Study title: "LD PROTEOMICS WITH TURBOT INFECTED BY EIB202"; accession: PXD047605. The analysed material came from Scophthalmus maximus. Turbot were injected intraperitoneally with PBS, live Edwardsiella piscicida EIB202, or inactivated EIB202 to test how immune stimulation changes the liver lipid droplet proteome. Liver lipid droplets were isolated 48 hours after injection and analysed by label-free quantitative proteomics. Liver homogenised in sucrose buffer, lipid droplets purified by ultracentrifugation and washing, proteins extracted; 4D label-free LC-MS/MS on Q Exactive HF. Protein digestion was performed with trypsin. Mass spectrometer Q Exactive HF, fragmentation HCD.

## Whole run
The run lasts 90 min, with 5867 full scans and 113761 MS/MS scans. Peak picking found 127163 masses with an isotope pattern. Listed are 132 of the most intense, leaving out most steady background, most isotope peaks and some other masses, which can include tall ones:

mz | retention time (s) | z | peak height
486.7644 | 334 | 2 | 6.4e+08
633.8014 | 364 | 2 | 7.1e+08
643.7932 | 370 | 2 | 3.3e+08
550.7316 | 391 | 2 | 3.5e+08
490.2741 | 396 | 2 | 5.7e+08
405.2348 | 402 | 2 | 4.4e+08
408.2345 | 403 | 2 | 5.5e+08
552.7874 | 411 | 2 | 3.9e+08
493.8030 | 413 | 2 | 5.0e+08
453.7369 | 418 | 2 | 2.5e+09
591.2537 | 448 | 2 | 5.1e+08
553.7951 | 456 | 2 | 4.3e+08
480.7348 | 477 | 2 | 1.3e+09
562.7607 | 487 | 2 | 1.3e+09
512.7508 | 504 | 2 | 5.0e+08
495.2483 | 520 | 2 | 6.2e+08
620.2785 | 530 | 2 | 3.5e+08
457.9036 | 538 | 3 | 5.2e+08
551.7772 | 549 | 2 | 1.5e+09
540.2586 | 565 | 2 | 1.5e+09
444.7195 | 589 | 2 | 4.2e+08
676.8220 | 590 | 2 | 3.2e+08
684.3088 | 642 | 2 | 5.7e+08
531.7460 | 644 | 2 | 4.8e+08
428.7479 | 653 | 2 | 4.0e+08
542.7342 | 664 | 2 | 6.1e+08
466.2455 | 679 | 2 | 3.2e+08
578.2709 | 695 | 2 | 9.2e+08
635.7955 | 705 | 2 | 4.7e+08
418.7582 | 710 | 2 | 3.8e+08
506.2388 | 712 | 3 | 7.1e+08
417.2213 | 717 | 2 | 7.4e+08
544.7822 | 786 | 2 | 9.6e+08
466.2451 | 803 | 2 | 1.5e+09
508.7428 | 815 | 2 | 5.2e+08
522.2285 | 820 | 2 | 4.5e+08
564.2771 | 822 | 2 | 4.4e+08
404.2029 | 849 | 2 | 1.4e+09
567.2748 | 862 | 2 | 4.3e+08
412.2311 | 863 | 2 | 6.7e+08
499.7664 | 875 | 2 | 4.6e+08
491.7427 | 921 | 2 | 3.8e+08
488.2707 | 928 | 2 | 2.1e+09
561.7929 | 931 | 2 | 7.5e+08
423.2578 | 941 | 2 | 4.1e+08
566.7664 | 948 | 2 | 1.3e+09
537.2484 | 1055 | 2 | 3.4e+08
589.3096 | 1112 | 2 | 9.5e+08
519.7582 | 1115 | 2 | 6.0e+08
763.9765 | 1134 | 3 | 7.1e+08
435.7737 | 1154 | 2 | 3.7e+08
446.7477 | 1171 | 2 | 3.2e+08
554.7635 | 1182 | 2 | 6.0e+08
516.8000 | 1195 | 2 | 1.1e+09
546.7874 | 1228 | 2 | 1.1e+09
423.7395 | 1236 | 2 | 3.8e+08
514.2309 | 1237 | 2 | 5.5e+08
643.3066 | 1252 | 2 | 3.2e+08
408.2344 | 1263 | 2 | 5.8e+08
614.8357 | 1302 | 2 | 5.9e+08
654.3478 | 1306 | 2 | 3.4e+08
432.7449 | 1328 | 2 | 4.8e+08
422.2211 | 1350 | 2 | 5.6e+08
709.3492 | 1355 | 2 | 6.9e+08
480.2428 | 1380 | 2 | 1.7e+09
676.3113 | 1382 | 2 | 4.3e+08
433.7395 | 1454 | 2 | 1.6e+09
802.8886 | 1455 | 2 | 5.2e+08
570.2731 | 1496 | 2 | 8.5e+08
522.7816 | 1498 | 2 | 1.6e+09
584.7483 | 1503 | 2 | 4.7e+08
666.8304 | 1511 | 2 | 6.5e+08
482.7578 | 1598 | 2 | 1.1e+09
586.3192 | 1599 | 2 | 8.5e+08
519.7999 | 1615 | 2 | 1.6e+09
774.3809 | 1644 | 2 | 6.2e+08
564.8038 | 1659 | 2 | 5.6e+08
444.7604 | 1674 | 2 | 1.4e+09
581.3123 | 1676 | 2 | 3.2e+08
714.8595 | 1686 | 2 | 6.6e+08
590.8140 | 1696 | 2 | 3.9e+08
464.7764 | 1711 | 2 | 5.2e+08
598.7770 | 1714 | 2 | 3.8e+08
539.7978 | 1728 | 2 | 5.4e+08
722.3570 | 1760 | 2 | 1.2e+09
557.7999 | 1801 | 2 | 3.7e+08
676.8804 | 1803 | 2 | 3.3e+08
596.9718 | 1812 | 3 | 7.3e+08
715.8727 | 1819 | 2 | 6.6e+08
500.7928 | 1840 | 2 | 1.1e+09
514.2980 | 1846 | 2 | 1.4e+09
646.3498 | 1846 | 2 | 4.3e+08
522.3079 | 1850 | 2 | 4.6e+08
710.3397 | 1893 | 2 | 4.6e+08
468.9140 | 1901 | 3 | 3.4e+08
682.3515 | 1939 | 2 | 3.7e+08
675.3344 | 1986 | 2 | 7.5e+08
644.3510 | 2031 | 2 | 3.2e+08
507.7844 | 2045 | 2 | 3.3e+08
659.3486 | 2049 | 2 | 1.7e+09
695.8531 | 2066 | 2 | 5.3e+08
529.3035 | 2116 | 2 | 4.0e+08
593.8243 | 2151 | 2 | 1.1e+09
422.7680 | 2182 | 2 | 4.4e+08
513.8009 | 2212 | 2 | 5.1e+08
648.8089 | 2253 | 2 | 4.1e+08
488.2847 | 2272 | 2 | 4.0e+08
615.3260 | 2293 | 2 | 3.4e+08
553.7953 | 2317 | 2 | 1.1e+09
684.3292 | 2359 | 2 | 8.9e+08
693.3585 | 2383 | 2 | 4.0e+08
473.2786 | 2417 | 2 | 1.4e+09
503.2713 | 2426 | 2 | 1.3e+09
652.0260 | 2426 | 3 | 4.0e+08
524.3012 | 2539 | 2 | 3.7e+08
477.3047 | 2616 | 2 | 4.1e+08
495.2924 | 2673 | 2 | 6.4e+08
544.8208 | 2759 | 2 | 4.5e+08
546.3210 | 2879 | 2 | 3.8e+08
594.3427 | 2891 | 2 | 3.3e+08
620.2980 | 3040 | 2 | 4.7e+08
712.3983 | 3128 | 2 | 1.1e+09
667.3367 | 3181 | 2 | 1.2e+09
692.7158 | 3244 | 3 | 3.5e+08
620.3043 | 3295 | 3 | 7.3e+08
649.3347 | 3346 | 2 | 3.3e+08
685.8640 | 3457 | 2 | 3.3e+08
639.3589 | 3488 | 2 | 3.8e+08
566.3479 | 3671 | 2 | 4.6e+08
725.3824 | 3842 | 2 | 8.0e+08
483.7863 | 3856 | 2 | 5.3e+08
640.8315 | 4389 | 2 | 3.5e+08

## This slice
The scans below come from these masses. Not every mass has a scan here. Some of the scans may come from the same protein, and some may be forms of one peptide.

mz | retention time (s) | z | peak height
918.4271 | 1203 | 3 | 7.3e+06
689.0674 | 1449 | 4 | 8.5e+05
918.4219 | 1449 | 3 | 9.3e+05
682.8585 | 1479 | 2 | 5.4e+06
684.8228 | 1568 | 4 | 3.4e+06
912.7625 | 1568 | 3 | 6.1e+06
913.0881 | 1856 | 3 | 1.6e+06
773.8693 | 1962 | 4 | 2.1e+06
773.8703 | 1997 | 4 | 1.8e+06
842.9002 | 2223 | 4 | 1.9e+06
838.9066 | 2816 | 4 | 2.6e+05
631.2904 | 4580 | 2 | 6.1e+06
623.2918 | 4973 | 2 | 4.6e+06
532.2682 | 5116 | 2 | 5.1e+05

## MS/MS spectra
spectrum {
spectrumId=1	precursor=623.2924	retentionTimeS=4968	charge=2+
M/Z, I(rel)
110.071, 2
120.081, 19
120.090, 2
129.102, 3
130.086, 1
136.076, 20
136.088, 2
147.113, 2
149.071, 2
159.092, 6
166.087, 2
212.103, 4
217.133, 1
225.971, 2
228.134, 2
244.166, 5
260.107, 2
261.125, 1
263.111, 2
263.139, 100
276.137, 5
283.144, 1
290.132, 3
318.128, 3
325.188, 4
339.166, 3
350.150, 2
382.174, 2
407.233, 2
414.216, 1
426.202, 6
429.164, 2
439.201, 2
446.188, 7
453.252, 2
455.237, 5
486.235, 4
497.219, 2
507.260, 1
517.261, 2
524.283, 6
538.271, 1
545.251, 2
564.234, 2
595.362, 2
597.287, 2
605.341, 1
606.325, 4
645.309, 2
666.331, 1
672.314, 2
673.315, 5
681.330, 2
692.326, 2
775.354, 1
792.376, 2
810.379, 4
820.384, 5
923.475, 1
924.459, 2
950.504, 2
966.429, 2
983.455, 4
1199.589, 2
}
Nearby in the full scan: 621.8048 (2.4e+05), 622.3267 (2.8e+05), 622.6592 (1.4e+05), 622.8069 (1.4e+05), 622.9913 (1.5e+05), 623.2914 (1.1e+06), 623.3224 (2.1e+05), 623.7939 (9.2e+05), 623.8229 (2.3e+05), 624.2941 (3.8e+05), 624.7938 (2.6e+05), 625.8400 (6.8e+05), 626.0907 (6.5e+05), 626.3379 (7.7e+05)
Best match: WMQVGAFYPF
Reliability: confident
From: alpha-glucosidase (si, A0A8D3C296)
Annotation: 166.087: y1 | 263.139: y2 | 426.202: y3 | 318.128: b2 | 446.188: b3 | 545.251: b4 | 673.315: b6 | 820.384: b7 | 983.455: b8 | 429.164: b3-NH3 | 966.429: b8-NH3 | 290.132: a2 | 517.261: a4 | 228.134: internal-QV | 260.107: internal-MQ | 261.125: internal-YP | 276.137: internal-GAF | 382.174: internal-AFY | 439.201: internal-GAFY | 120.081: Imm-F | 136.076: Imm-Y | 159.092: Imm-W

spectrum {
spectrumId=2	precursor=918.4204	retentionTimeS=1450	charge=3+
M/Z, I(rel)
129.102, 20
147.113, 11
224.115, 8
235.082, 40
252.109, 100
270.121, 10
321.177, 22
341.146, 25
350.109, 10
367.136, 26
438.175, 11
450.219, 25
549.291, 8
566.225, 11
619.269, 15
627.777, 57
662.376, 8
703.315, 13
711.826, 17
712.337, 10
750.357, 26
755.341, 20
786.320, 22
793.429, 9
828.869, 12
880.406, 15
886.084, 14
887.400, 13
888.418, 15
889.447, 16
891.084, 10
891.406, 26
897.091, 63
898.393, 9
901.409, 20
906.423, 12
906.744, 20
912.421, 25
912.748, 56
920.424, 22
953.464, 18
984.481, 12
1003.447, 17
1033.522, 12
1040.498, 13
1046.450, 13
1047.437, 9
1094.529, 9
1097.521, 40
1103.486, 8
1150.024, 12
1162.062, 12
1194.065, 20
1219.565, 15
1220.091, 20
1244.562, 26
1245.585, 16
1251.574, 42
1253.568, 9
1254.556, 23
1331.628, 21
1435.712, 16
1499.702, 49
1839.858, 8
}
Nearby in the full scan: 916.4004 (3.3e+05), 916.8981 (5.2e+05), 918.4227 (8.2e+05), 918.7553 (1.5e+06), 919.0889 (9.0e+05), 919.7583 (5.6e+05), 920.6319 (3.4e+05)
Best match: NHN(deam)AQGYKPQDPASFGSGSM(ox)LVESSK
Reliability: confident
From: alpha-glucosidase (si, A0A8D3C296)
Annotation: 147.113: y1 | 321.177: y3 | 450.219: y4 | 549.291: y5 | 662.376: y6 | 953.464: y9 | 1040.498: y10 | 1097.521: y11 | 1244.562: y12 | 1331.628: y13 | 1499.702: y15 | 750.357: y15++ | 1839.858: y18 | 920.424: y18++ | 984.481: y19++ | 1094.529: y21++ | 1194.065: y23++ | 1251.574: y24++ | 880.406: y25+++ | 252.109: b2 | 367.136: b3 | 438.175: b4 | 566.225: b5 | 786.320: b7 | 1254.556: b11 | 627.777: b11++ | 711.826: b13++ | 755.341: b14++ | 828.869: b15++ | 1046.450: b20++ | 129.102: y1-H2O | 1033.522: y11-CH4SO | 1435.712: y15-CH4SO | 1150.024: y22-NH3++ | 1162.062: y23-CH4SO++ | 235.082: b2-NH3 | 350.109: b3-NH3 | 619.269: b11-NH3++ | 703.315: b13-NH3++ | 224.115: a2 | 897.091: prec-CH4SO+++ | 912.421: prec-H2O+++ | 912.748: prec-NH3+++ | 341.146: internal-PQD

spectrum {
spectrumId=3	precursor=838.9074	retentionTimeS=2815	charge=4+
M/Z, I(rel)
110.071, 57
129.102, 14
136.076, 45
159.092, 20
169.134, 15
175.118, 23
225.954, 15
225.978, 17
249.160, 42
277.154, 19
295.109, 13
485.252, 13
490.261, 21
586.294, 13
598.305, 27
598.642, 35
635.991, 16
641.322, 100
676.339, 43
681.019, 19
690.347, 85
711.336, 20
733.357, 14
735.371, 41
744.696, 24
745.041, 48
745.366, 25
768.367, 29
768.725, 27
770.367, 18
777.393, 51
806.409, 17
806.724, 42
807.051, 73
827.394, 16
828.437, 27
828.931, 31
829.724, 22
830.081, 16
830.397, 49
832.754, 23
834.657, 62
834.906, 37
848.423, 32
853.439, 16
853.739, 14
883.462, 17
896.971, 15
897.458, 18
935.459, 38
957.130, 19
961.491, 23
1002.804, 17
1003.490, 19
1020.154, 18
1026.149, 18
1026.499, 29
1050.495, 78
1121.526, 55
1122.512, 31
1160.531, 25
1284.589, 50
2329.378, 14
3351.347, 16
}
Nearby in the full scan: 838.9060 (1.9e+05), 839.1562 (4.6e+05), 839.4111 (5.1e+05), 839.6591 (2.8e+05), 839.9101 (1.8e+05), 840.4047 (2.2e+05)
Best match: YIAHTTGETVVRPVMHEFYADSATWTVDR
Reliability: confident
From: alpha-glucosidase (si, A0A8D3C296)
Annotation: 175.118: y1 | 490.261: y4 | 676.339: y5 | 777.393: y6 | 848.423: y7 | 935.459: y8 | 1050.495: y9 | 1121.526: y10 | 1284.589: y11 | 827.394: y21+++ | 1026.149: y27+++ | 277.154: b2 | 485.252: b4 | 586.294: b5 | 828.437: b15++ | 896.971: b16++ | 598.305: b16+++ | 961.491: b17++ | 641.322: b17+++ | 690.347: b18+++ | 744.696: b19+++ | 768.367: b20+++ | 806.724: b21+++ | 1026.499: b18-NH3++ | 249.160: a2 | 834.657: prec-NH3++++ | 110.071: Imm-H | 136.076: Imm-Y | 159.092: Imm-W | 598.642: b16+++ 13C | 834.906: prec-NH3++++ 13C

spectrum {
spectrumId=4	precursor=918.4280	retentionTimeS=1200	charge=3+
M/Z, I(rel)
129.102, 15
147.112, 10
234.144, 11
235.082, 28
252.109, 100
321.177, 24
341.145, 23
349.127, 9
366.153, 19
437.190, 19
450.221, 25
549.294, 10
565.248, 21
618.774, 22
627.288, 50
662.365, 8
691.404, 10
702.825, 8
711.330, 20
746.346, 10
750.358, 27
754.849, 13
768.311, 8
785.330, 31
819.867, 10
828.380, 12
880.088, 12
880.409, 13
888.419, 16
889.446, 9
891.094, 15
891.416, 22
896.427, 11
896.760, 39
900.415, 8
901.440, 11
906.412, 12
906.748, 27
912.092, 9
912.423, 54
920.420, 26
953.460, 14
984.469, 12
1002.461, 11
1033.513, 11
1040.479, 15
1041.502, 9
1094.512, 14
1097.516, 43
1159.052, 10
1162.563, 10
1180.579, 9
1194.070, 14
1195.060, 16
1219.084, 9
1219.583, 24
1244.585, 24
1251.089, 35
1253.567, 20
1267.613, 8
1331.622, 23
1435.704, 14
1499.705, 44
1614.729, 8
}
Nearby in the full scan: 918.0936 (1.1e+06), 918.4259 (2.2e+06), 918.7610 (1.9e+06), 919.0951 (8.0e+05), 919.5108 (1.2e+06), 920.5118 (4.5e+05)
Best match: NHNAQGYKPQDPASFGSGSM(ox)LVESSK with an M+1 precursor
Reliability: confident
From: alpha-glucosidase (si, A0A8D3C296)
Annotation: 147.112: y1 | 234.144: y2 | 321.177: y3 | 450.221: y4 | 549.294: y5 | 662.365: y6 | 896.427: y8 | 953.460: y9 | 1040.479: y10 | 1097.516: y11 | 1244.585: y12 | 1331.622: y13 | 1499.705: y15 | 750.358: y15++ | 1614.729: y16 | 920.420: y18++ | 984.469: y19++ | 1094.512: y21++ | 1194.070: y23++ | 1251.089: y24++ | 252.109: b2 | 366.153: b3 | 437.190: b4 | 565.248: b5 | 785.330: b7 | 1253.567: b11 | 627.288: b11++ | 711.330: b13++ | 754.849: b14++ | 828.380: b15++ | 900.415: b17++ | 129.102: y1-H2O | 1033.513: y11-CH4SO | 1180.579: y12-CH4SO | 1267.613: y13-CH4SO | 1435.704: y15-CH4SO | 1219.084: y24-CH4SO++ | 235.082: b2-NH3 | 349.127: b3-NH3 | 768.311: b7-NH3 | 618.774: b11-NH3++ | 702.825: b13-NH3++ | 746.346: b14-NH3++ | 819.867: b15-NH3++ | 891.416: b17-H2O++ | 896.760: prec-CH4SO+++ | 912.092: prec-H2O+++ | 912.423: prec-NH3+++ | 341.145: internal-PQD | 1219.583: y24-CH4SO++ 13C

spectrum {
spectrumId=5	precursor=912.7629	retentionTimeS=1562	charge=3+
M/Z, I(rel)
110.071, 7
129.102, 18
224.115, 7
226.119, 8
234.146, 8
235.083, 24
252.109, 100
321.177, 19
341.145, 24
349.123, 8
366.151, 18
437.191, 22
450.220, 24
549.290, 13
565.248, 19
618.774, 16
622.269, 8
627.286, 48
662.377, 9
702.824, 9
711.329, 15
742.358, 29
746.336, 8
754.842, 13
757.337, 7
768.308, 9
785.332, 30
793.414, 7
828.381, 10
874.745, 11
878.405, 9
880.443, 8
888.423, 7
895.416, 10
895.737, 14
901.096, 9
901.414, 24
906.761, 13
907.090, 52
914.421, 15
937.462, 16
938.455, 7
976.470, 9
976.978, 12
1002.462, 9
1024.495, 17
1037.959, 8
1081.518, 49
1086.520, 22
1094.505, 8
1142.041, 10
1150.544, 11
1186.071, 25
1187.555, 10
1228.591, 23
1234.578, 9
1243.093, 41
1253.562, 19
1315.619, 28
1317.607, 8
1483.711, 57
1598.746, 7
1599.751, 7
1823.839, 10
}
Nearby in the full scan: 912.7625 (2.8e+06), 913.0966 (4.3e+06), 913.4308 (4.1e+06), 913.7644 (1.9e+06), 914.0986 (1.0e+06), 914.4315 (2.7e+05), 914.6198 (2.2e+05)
Relative to scan 2, this peptide measures about 16.97 Da lighter. Recurring here: that scan's b2, y3, y4, y5 and y6. Shifted by that mass, divided by the ion's charge: scan 2's b20++ to 1037.959, y24++ to 1243.093, y25+++ to 874.745.
Best match: NHNAQGYKPQDPASFGSGSMLVESSK
Reliability: confident
From: alpha-glucosidase (si, A0A8D3C296)
Annotation: 234.146: y2 | 321.177: y3 | 450.220: y4 | 549.290: y5 | 662.377: y6 | 793.414: y7 | 880.443: y8 | 937.462: y9 | 1024.495: y10 | 1081.518: y11 | 1228.591: y12 | 1315.619: y13 | 1483.711: y15 | 742.358: y15++ | 1598.746: y16 | 1823.839: y18 | 976.470: y19++ | 1086.520: y21++ | 1150.544: y22++ | 1186.071: y23++ | 1243.093: y24++ | 874.745: y25+++ | 252.109: b2 | 366.151: b3 | 437.191: b4 | 565.248: b5 | 622.269: b6 | 785.332: b7 | 1253.562: b11 | 627.286: b11++ | 711.329: b13++ | 754.842: b14++ | 828.381: b15++ | 1037.959: b20++ | 1094.505: b21++ | 129.102: y1-H2O | 1142.041: y22-NH3++ | 1234.578: y24-NH3++ | 235.083: b2-NH3 | 349.123: b3-NH3 | 768.308: b7-NH3 | 895.416: b8-H2O | 618.774: b11-NH3++ | 702.824: b13-NH3++ | 746.336: b14-NH3++ | 224.115: a2 | 757.337: a7 | 906.761: prec-H2O+++ | 907.090: prec-NH3+++ | 226.119: internal-PQ | 341.145: internal-PQD | 110.071: Imm-H | 976.978: y19++ 13C | 1599.751: y16 13C

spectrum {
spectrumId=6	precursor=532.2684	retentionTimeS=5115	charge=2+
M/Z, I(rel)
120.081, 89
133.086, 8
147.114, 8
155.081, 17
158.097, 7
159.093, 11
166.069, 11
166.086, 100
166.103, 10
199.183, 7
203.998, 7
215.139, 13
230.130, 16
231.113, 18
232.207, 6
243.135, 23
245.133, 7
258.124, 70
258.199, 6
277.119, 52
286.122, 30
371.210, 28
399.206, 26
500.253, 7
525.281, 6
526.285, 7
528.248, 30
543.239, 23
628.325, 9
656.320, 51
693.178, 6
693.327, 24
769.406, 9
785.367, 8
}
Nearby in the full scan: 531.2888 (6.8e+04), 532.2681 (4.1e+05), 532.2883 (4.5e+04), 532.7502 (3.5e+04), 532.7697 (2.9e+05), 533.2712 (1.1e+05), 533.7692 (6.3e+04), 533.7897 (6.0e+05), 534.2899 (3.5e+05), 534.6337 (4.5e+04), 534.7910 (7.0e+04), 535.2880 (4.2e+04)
Best match: WAIPGMLEF
Reliability: confident
From: alpha-glucosidase (si, A0A8D3C296)
Annotation: 166.086: y1 | 693.327: y6 | 258.124: b2 | 371.210: b3 | 525.281: b5 | 656.320: b6 | 769.406: b7 | 277.119: y2-H2O | 230.130: a2 | 628.325: a6 | 155.081: internal-PG | 215.139: internal-LE-CO | 243.135: internal-LE | 245.133: internal-ML | 286.122: internal-PGM | 399.206: internal-IPGM | 528.248: internal-PGMLE | 120.081: Imm-F | 159.093: Imm-W

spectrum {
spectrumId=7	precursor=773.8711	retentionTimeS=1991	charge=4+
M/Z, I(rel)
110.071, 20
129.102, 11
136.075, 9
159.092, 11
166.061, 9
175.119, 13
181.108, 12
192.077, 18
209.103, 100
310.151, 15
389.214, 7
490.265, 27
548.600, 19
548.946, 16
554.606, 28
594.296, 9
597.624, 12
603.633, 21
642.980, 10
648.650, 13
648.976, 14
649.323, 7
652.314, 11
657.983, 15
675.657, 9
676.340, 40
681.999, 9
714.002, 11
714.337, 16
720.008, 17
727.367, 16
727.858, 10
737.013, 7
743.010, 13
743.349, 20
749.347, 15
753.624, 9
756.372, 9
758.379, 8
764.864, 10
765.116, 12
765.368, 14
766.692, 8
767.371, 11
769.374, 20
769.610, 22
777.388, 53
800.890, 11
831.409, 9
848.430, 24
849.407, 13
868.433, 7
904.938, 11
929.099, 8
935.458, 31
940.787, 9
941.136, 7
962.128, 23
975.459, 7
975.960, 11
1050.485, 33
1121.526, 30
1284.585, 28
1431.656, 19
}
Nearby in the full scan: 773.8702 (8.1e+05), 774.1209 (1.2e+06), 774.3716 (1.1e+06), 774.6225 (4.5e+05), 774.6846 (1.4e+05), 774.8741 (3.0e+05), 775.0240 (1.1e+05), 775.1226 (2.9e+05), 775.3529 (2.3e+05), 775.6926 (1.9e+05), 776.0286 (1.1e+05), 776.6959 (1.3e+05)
Relative to scan 3, the neutral mass is about 260.15 Da lighter. Shared peaks include that scan's y4, y5, y6, y7, y8, y9, y10 and y11. Shifted by that mass, divided by the ion's charge: that scan's b17++ to 831.409 (b15++ here), b17+++ to 554.606 (b15+++ here), b18+++ to 603.633 (b16+++ here), b19+++ to 657.983 (b17+++ here), b21+++ to 720.008 (b19+++ here).
Best match: AHTTGETVVRPVM(ox)HEFYADSATWTVDR
Reliability: confident
From: alpha-glucosidase (si, A0A8D3C296)
Annotation: 175.119: y1 | 389.214: y3 | 490.265: y4 | 676.340: y5 | 777.388: y6 | 848.430: y7 | 935.458: y8 | 1050.485: y9 | 1121.526: y10 | 1284.585: y11 | 1431.656: y12 | 962.128: y25+++ | 209.103: b2 | 310.151: b3 | 831.409: b15++ | 554.606: b15+++ | 904.938: b16++ | 603.633: b16+++ | 657.983: b17+++ | 720.008: b19+++ | 758.379: b14-NH3++ | 181.108: a2 | 769.374: prec-H2O++++ | 769.610: prec-NH3++++ | 110.071: Imm-H | 136.075: Imm-Y | 159.092: Imm-W

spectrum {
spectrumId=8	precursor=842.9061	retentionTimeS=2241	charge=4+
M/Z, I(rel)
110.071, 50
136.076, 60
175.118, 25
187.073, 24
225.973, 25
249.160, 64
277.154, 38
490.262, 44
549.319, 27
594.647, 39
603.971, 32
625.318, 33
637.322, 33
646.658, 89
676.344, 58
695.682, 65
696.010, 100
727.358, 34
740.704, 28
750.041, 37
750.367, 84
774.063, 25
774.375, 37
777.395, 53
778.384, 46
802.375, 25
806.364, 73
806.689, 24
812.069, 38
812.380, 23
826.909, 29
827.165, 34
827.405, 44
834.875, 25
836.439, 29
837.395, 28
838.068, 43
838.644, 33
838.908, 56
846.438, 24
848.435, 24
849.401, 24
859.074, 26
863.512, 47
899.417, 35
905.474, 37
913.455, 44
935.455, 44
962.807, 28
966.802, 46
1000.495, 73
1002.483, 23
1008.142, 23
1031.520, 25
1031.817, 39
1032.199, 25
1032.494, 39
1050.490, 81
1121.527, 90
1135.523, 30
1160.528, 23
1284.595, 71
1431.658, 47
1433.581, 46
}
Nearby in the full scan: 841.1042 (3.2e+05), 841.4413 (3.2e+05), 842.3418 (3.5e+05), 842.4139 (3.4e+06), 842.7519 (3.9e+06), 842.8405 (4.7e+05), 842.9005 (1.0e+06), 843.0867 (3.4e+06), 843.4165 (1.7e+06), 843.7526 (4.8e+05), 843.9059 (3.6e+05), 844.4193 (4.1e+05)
Relative to scan 3, this peptide measures about 15.99 Da heavier. The peaks in common include scan 3's y4, y5, y6, y7, y8, y9, y10 and y11. Shifted by that mass, divided by the ion's charge: scan 3's b15++ to 836.439, b17+++ to 646.658, b18+++ to 695.682, b19+++ to 750.041, b21+++ to 812.069.
Best match: YIAHTTGETVVRPVM(ox)HEFYADSATWTVDR
Reliability: fairly confident
From: alpha-glucosidase (si, A0A8D3C296)
Annotation: 175.118: y1 | 490.262: y4 | 676.344: y5 | 777.395: y6 | 848.435: y7 | 935.455: y8 | 1050.490: y9 | 1121.527: y10 | 1284.595: y11 | 1431.658: y12 | 277.154: b2 | 836.439: b15++ | 646.658: b17+++ | 695.682: b18+++ | 750.041: b19+++ | 812.069: b21+++ | 1032.494: y9-H2O | 249.160: a2 | 826.909: prec-CH4SO++++ | 838.644: prec-NH3++++ | 187.073: internal-GE | 110.071: Imm-H | 136.076: Imm-Y | 696.010: b18+++ 13C | 827.165: prec-CH4SO++++ 13C

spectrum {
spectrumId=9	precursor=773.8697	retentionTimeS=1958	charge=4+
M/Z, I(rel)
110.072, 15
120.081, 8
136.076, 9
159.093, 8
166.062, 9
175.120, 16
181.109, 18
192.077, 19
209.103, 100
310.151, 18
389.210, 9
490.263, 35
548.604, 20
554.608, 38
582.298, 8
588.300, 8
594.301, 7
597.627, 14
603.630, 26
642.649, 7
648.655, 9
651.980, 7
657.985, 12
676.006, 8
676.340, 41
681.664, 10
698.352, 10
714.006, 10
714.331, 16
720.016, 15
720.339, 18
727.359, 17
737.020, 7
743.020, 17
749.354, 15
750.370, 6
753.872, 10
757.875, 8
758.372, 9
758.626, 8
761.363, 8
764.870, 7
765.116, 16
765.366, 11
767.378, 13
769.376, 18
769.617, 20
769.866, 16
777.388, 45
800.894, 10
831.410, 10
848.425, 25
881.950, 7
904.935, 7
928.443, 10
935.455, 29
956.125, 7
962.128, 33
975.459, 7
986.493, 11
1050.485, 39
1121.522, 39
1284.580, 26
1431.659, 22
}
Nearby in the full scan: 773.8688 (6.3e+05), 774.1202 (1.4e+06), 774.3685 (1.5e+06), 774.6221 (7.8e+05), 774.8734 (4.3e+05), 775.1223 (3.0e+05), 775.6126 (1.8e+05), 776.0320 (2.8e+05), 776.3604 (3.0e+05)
Same precursor as scan 7. The peaks in common include scan 7's y6, y7, y8, y9, y10, y11, y12 and y25+++.
Best match: AHTTGETVVRPVM(ox)HEFYADSATWTVDR
Reliability: confident
From: alpha-glucosidase (si, A0A8D3C296)
Annotation: 175.120: y1 | 389.210: y3 | 490.263: y4 | 676.340: y5 | 777.388: y6 | 848.425: y7 | 935.455: y8 | 1050.485: y9 | 1121.522: y10 | 1284.580: y11 | 1431.659: y12 | 928.443: y24+++ | 962.128: y25+++ | 209.103: b2 | 310.151: b3 | 698.352: b13++ | 831.410: b15++ | 554.608: b15+++ | 904.935: b16++ | 603.630: b16+++ | 657.985: b17+++ | 681.664: b18+++ | 757.875: b14-H2O++ | 758.372: b14-NH3++ | 181.109: a2 | 769.617: prec-NH3++++ | 110.072: Imm-H | 120.081: Imm-F | 136.076: Imm-Y | 159.093: Imm-W | 769.866: prec-NH3++++ 13C

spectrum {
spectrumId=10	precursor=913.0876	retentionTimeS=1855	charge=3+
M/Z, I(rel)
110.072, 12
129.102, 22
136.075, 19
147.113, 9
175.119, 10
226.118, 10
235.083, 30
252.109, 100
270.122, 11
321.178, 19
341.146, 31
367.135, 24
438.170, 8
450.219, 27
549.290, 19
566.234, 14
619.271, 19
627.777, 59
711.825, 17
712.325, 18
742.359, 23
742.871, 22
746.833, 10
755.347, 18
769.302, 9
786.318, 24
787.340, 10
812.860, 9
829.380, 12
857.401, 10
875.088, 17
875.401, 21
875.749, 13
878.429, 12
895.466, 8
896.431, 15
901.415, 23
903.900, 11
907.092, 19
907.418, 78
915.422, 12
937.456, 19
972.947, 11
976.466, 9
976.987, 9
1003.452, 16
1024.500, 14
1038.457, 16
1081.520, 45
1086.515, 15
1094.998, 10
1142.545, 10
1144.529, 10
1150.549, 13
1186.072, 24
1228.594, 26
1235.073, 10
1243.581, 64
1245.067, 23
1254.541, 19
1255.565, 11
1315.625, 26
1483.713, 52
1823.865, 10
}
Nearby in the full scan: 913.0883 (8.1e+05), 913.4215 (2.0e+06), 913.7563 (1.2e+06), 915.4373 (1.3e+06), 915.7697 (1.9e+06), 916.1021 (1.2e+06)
Compared with scan 5, the neutral mass is about 0.97 Da heavier. Recurring here: scan 5's y13, y15, y15++, y18, y19++, y21++, y22++ and y23++. Moved by the same mass: scan 5's b3 to 367.135, b4 to 438.170, b5 to 566.234, b7 to 786.318, b11 to 1254.541.
Best match: NHN(deam)AQGYKPQDPASFGSGSMLVESSK
Reliability: confident
From: alpha-glucosidase (si, A0A8D3C296)
Annotation: 147.113: y1 | 321.178: y3 | 450.219: y4 | 549.290: y5 | 937.456: y9 | 1024.500: y10 | 1081.520: y11 | 1228.594: y12 | 1315.625: y13 | 1483.713: y15 | 742.359: y15++ | 1823.865: y18 | 976.466: y19++ | 1086.515: y21++ | 1150.549: y22++ | 1186.072: y23++ | 1243.581: y24++ | 252.109: b2 | 367.135: b3 | 438.170: b4 | 566.234: b5 | 786.318: b7 | 1254.541: b11 | 627.777: b11++ | 711.825: b13++ | 755.347: b14++ | 857.401: b16++ | 972.947: b19++ | 1038.457: b20++ | 1094.998: b21++ | 1144.529: b22++ | 129.102: y1-H2O | 903.900: y18-NH3++ | 1235.073: y24-NH3++ | 235.083: b2-NH3 | 769.302: b7-NH3 | 619.271: b11-NH3++ | 746.833: b14-NH3++ | 907.092: prec-H2O+++ | 907.418: prec-NH3+++ | 226.118: internal-PQ | 341.146: internal-PQD | 110.072: Imm-H | 136.075: Imm-Y | 712.325: b13++ 13C

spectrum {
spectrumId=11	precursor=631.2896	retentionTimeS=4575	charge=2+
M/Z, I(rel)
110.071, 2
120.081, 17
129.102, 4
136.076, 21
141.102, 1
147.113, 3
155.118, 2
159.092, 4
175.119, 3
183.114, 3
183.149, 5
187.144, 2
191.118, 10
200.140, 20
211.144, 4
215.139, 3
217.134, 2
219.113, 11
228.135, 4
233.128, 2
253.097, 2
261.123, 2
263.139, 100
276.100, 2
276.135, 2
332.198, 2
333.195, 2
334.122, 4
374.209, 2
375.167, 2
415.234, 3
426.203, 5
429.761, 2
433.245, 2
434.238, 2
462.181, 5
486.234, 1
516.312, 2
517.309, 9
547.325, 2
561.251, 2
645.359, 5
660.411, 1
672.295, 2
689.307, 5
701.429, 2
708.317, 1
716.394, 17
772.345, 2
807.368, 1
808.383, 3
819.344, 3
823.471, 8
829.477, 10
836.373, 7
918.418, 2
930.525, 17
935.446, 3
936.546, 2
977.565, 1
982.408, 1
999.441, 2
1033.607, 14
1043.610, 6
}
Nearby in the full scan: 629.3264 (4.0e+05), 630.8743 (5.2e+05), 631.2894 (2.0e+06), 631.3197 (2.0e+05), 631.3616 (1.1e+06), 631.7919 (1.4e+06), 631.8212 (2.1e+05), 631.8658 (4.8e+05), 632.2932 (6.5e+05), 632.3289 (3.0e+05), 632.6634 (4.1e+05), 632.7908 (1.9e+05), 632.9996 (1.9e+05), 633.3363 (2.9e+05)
Compared with scan 1, this peptide measures about 15.99 Da heavier. Shared peaks include that scan's y2 and y3. Shifted by that mass: that scan's b2 to 334.122, b3 to 462.181, b4 to 561.251, b6 to 689.307, b7 to 836.373.
Best match: WM(ox)QVGAFYPF
Reliability: fairly confident
Other possibilities: W(ox)MQVGAFYPF [doubtful]
From: alpha-glucosidase (si, A0A8D3C296)
Annotation for the first candidate: 263.139: y2 | 426.203: y3 | 334.122: b2 | 462.181: b3 | 561.251: b4 | 689.307: b6 | 836.373: b7 | 999.441: b8 | 819.344: b7-NH3 | 935.446: b8-CH4SO | 982.408: b8-NH3 | 808.383: a7 | 191.118: internal-AF-CO | 200.140: internal-QV-CO | 219.113: internal-AF | 228.135: internal-QV | 233.128: internal-YP-CO | 261.123: internal-YP | 276.100: internal-M(ox)Q | 276.135: internal-GAF | 375.167: internal-M(ox)QV | 120.081: Imm-F | 136.076: Imm-Y | 159.092: Imm-W

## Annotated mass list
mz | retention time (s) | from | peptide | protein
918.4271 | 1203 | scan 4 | NHNAQGYKPQDPASFGSGSM(ox)LVESSK with an M+1 precursor | alpha-glucosidase (A0A8D3C296)
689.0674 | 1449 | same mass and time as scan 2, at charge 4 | NHN(deam)AQGYKPQDPASFGSGSM(ox)LVESSK | alpha-glucosidase (A0A8D3C296)
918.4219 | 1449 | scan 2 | NHN(deam)AQGYKPQDPASFGSGSM(ox)LVESSK | alpha-glucosidase (A0A8D3C296)
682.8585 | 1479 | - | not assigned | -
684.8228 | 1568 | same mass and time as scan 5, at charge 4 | NHNAQGYKPQDPASFGSGSMLVESSK | alpha-glucosidase (A0A8D3C296)
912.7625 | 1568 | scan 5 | NHNAQGYKPQDPASFGSGSMLVESSK | alpha-glucosidase (A0A8D3C296)
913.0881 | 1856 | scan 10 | NHN(deam)AQGYKPQDPASFGSGSMLVESSK | alpha-glucosidase (A0A8D3C296)
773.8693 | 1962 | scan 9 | AHTTGETVVRPVM(ox)HEFYADSATWTVDR | alpha-glucosidase (A0A8D3C296)
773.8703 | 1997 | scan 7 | AHTTGETVVRPVM(ox)HEFYADSATWTVDR | alpha-glucosidase (A0A8D3C296)
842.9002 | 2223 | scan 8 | YIAHTTGETVVRPVM(ox)HEFYADSATWTVDR | alpha-glucosidase (A0A8D3C296)
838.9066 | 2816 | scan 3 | YIAHTTGETVVRPVMHEFYADSATWTVDR | alpha-glucosidase (A0A8D3C296)
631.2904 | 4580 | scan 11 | WM(ox)QVGAFYPF (site uncertain) | alpha-glucosidase (A0A8D3C296)
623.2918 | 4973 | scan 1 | WMQVGAFYPF | alpha-glucosidase (A0A8D3C296)
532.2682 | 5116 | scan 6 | WAIPGMLEF | alpha-glucosidase (A0A8D3C296)

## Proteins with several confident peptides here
- Scans 1, 2, 3, 4, 5, 6, 7, 8, 9, 10 and 11: 5 peptides of alpha-glucosidase (si, A0A8D3C296). These scans cover residues 600-608, 635-644, 647-672 and 690-718 of its 1825 residues.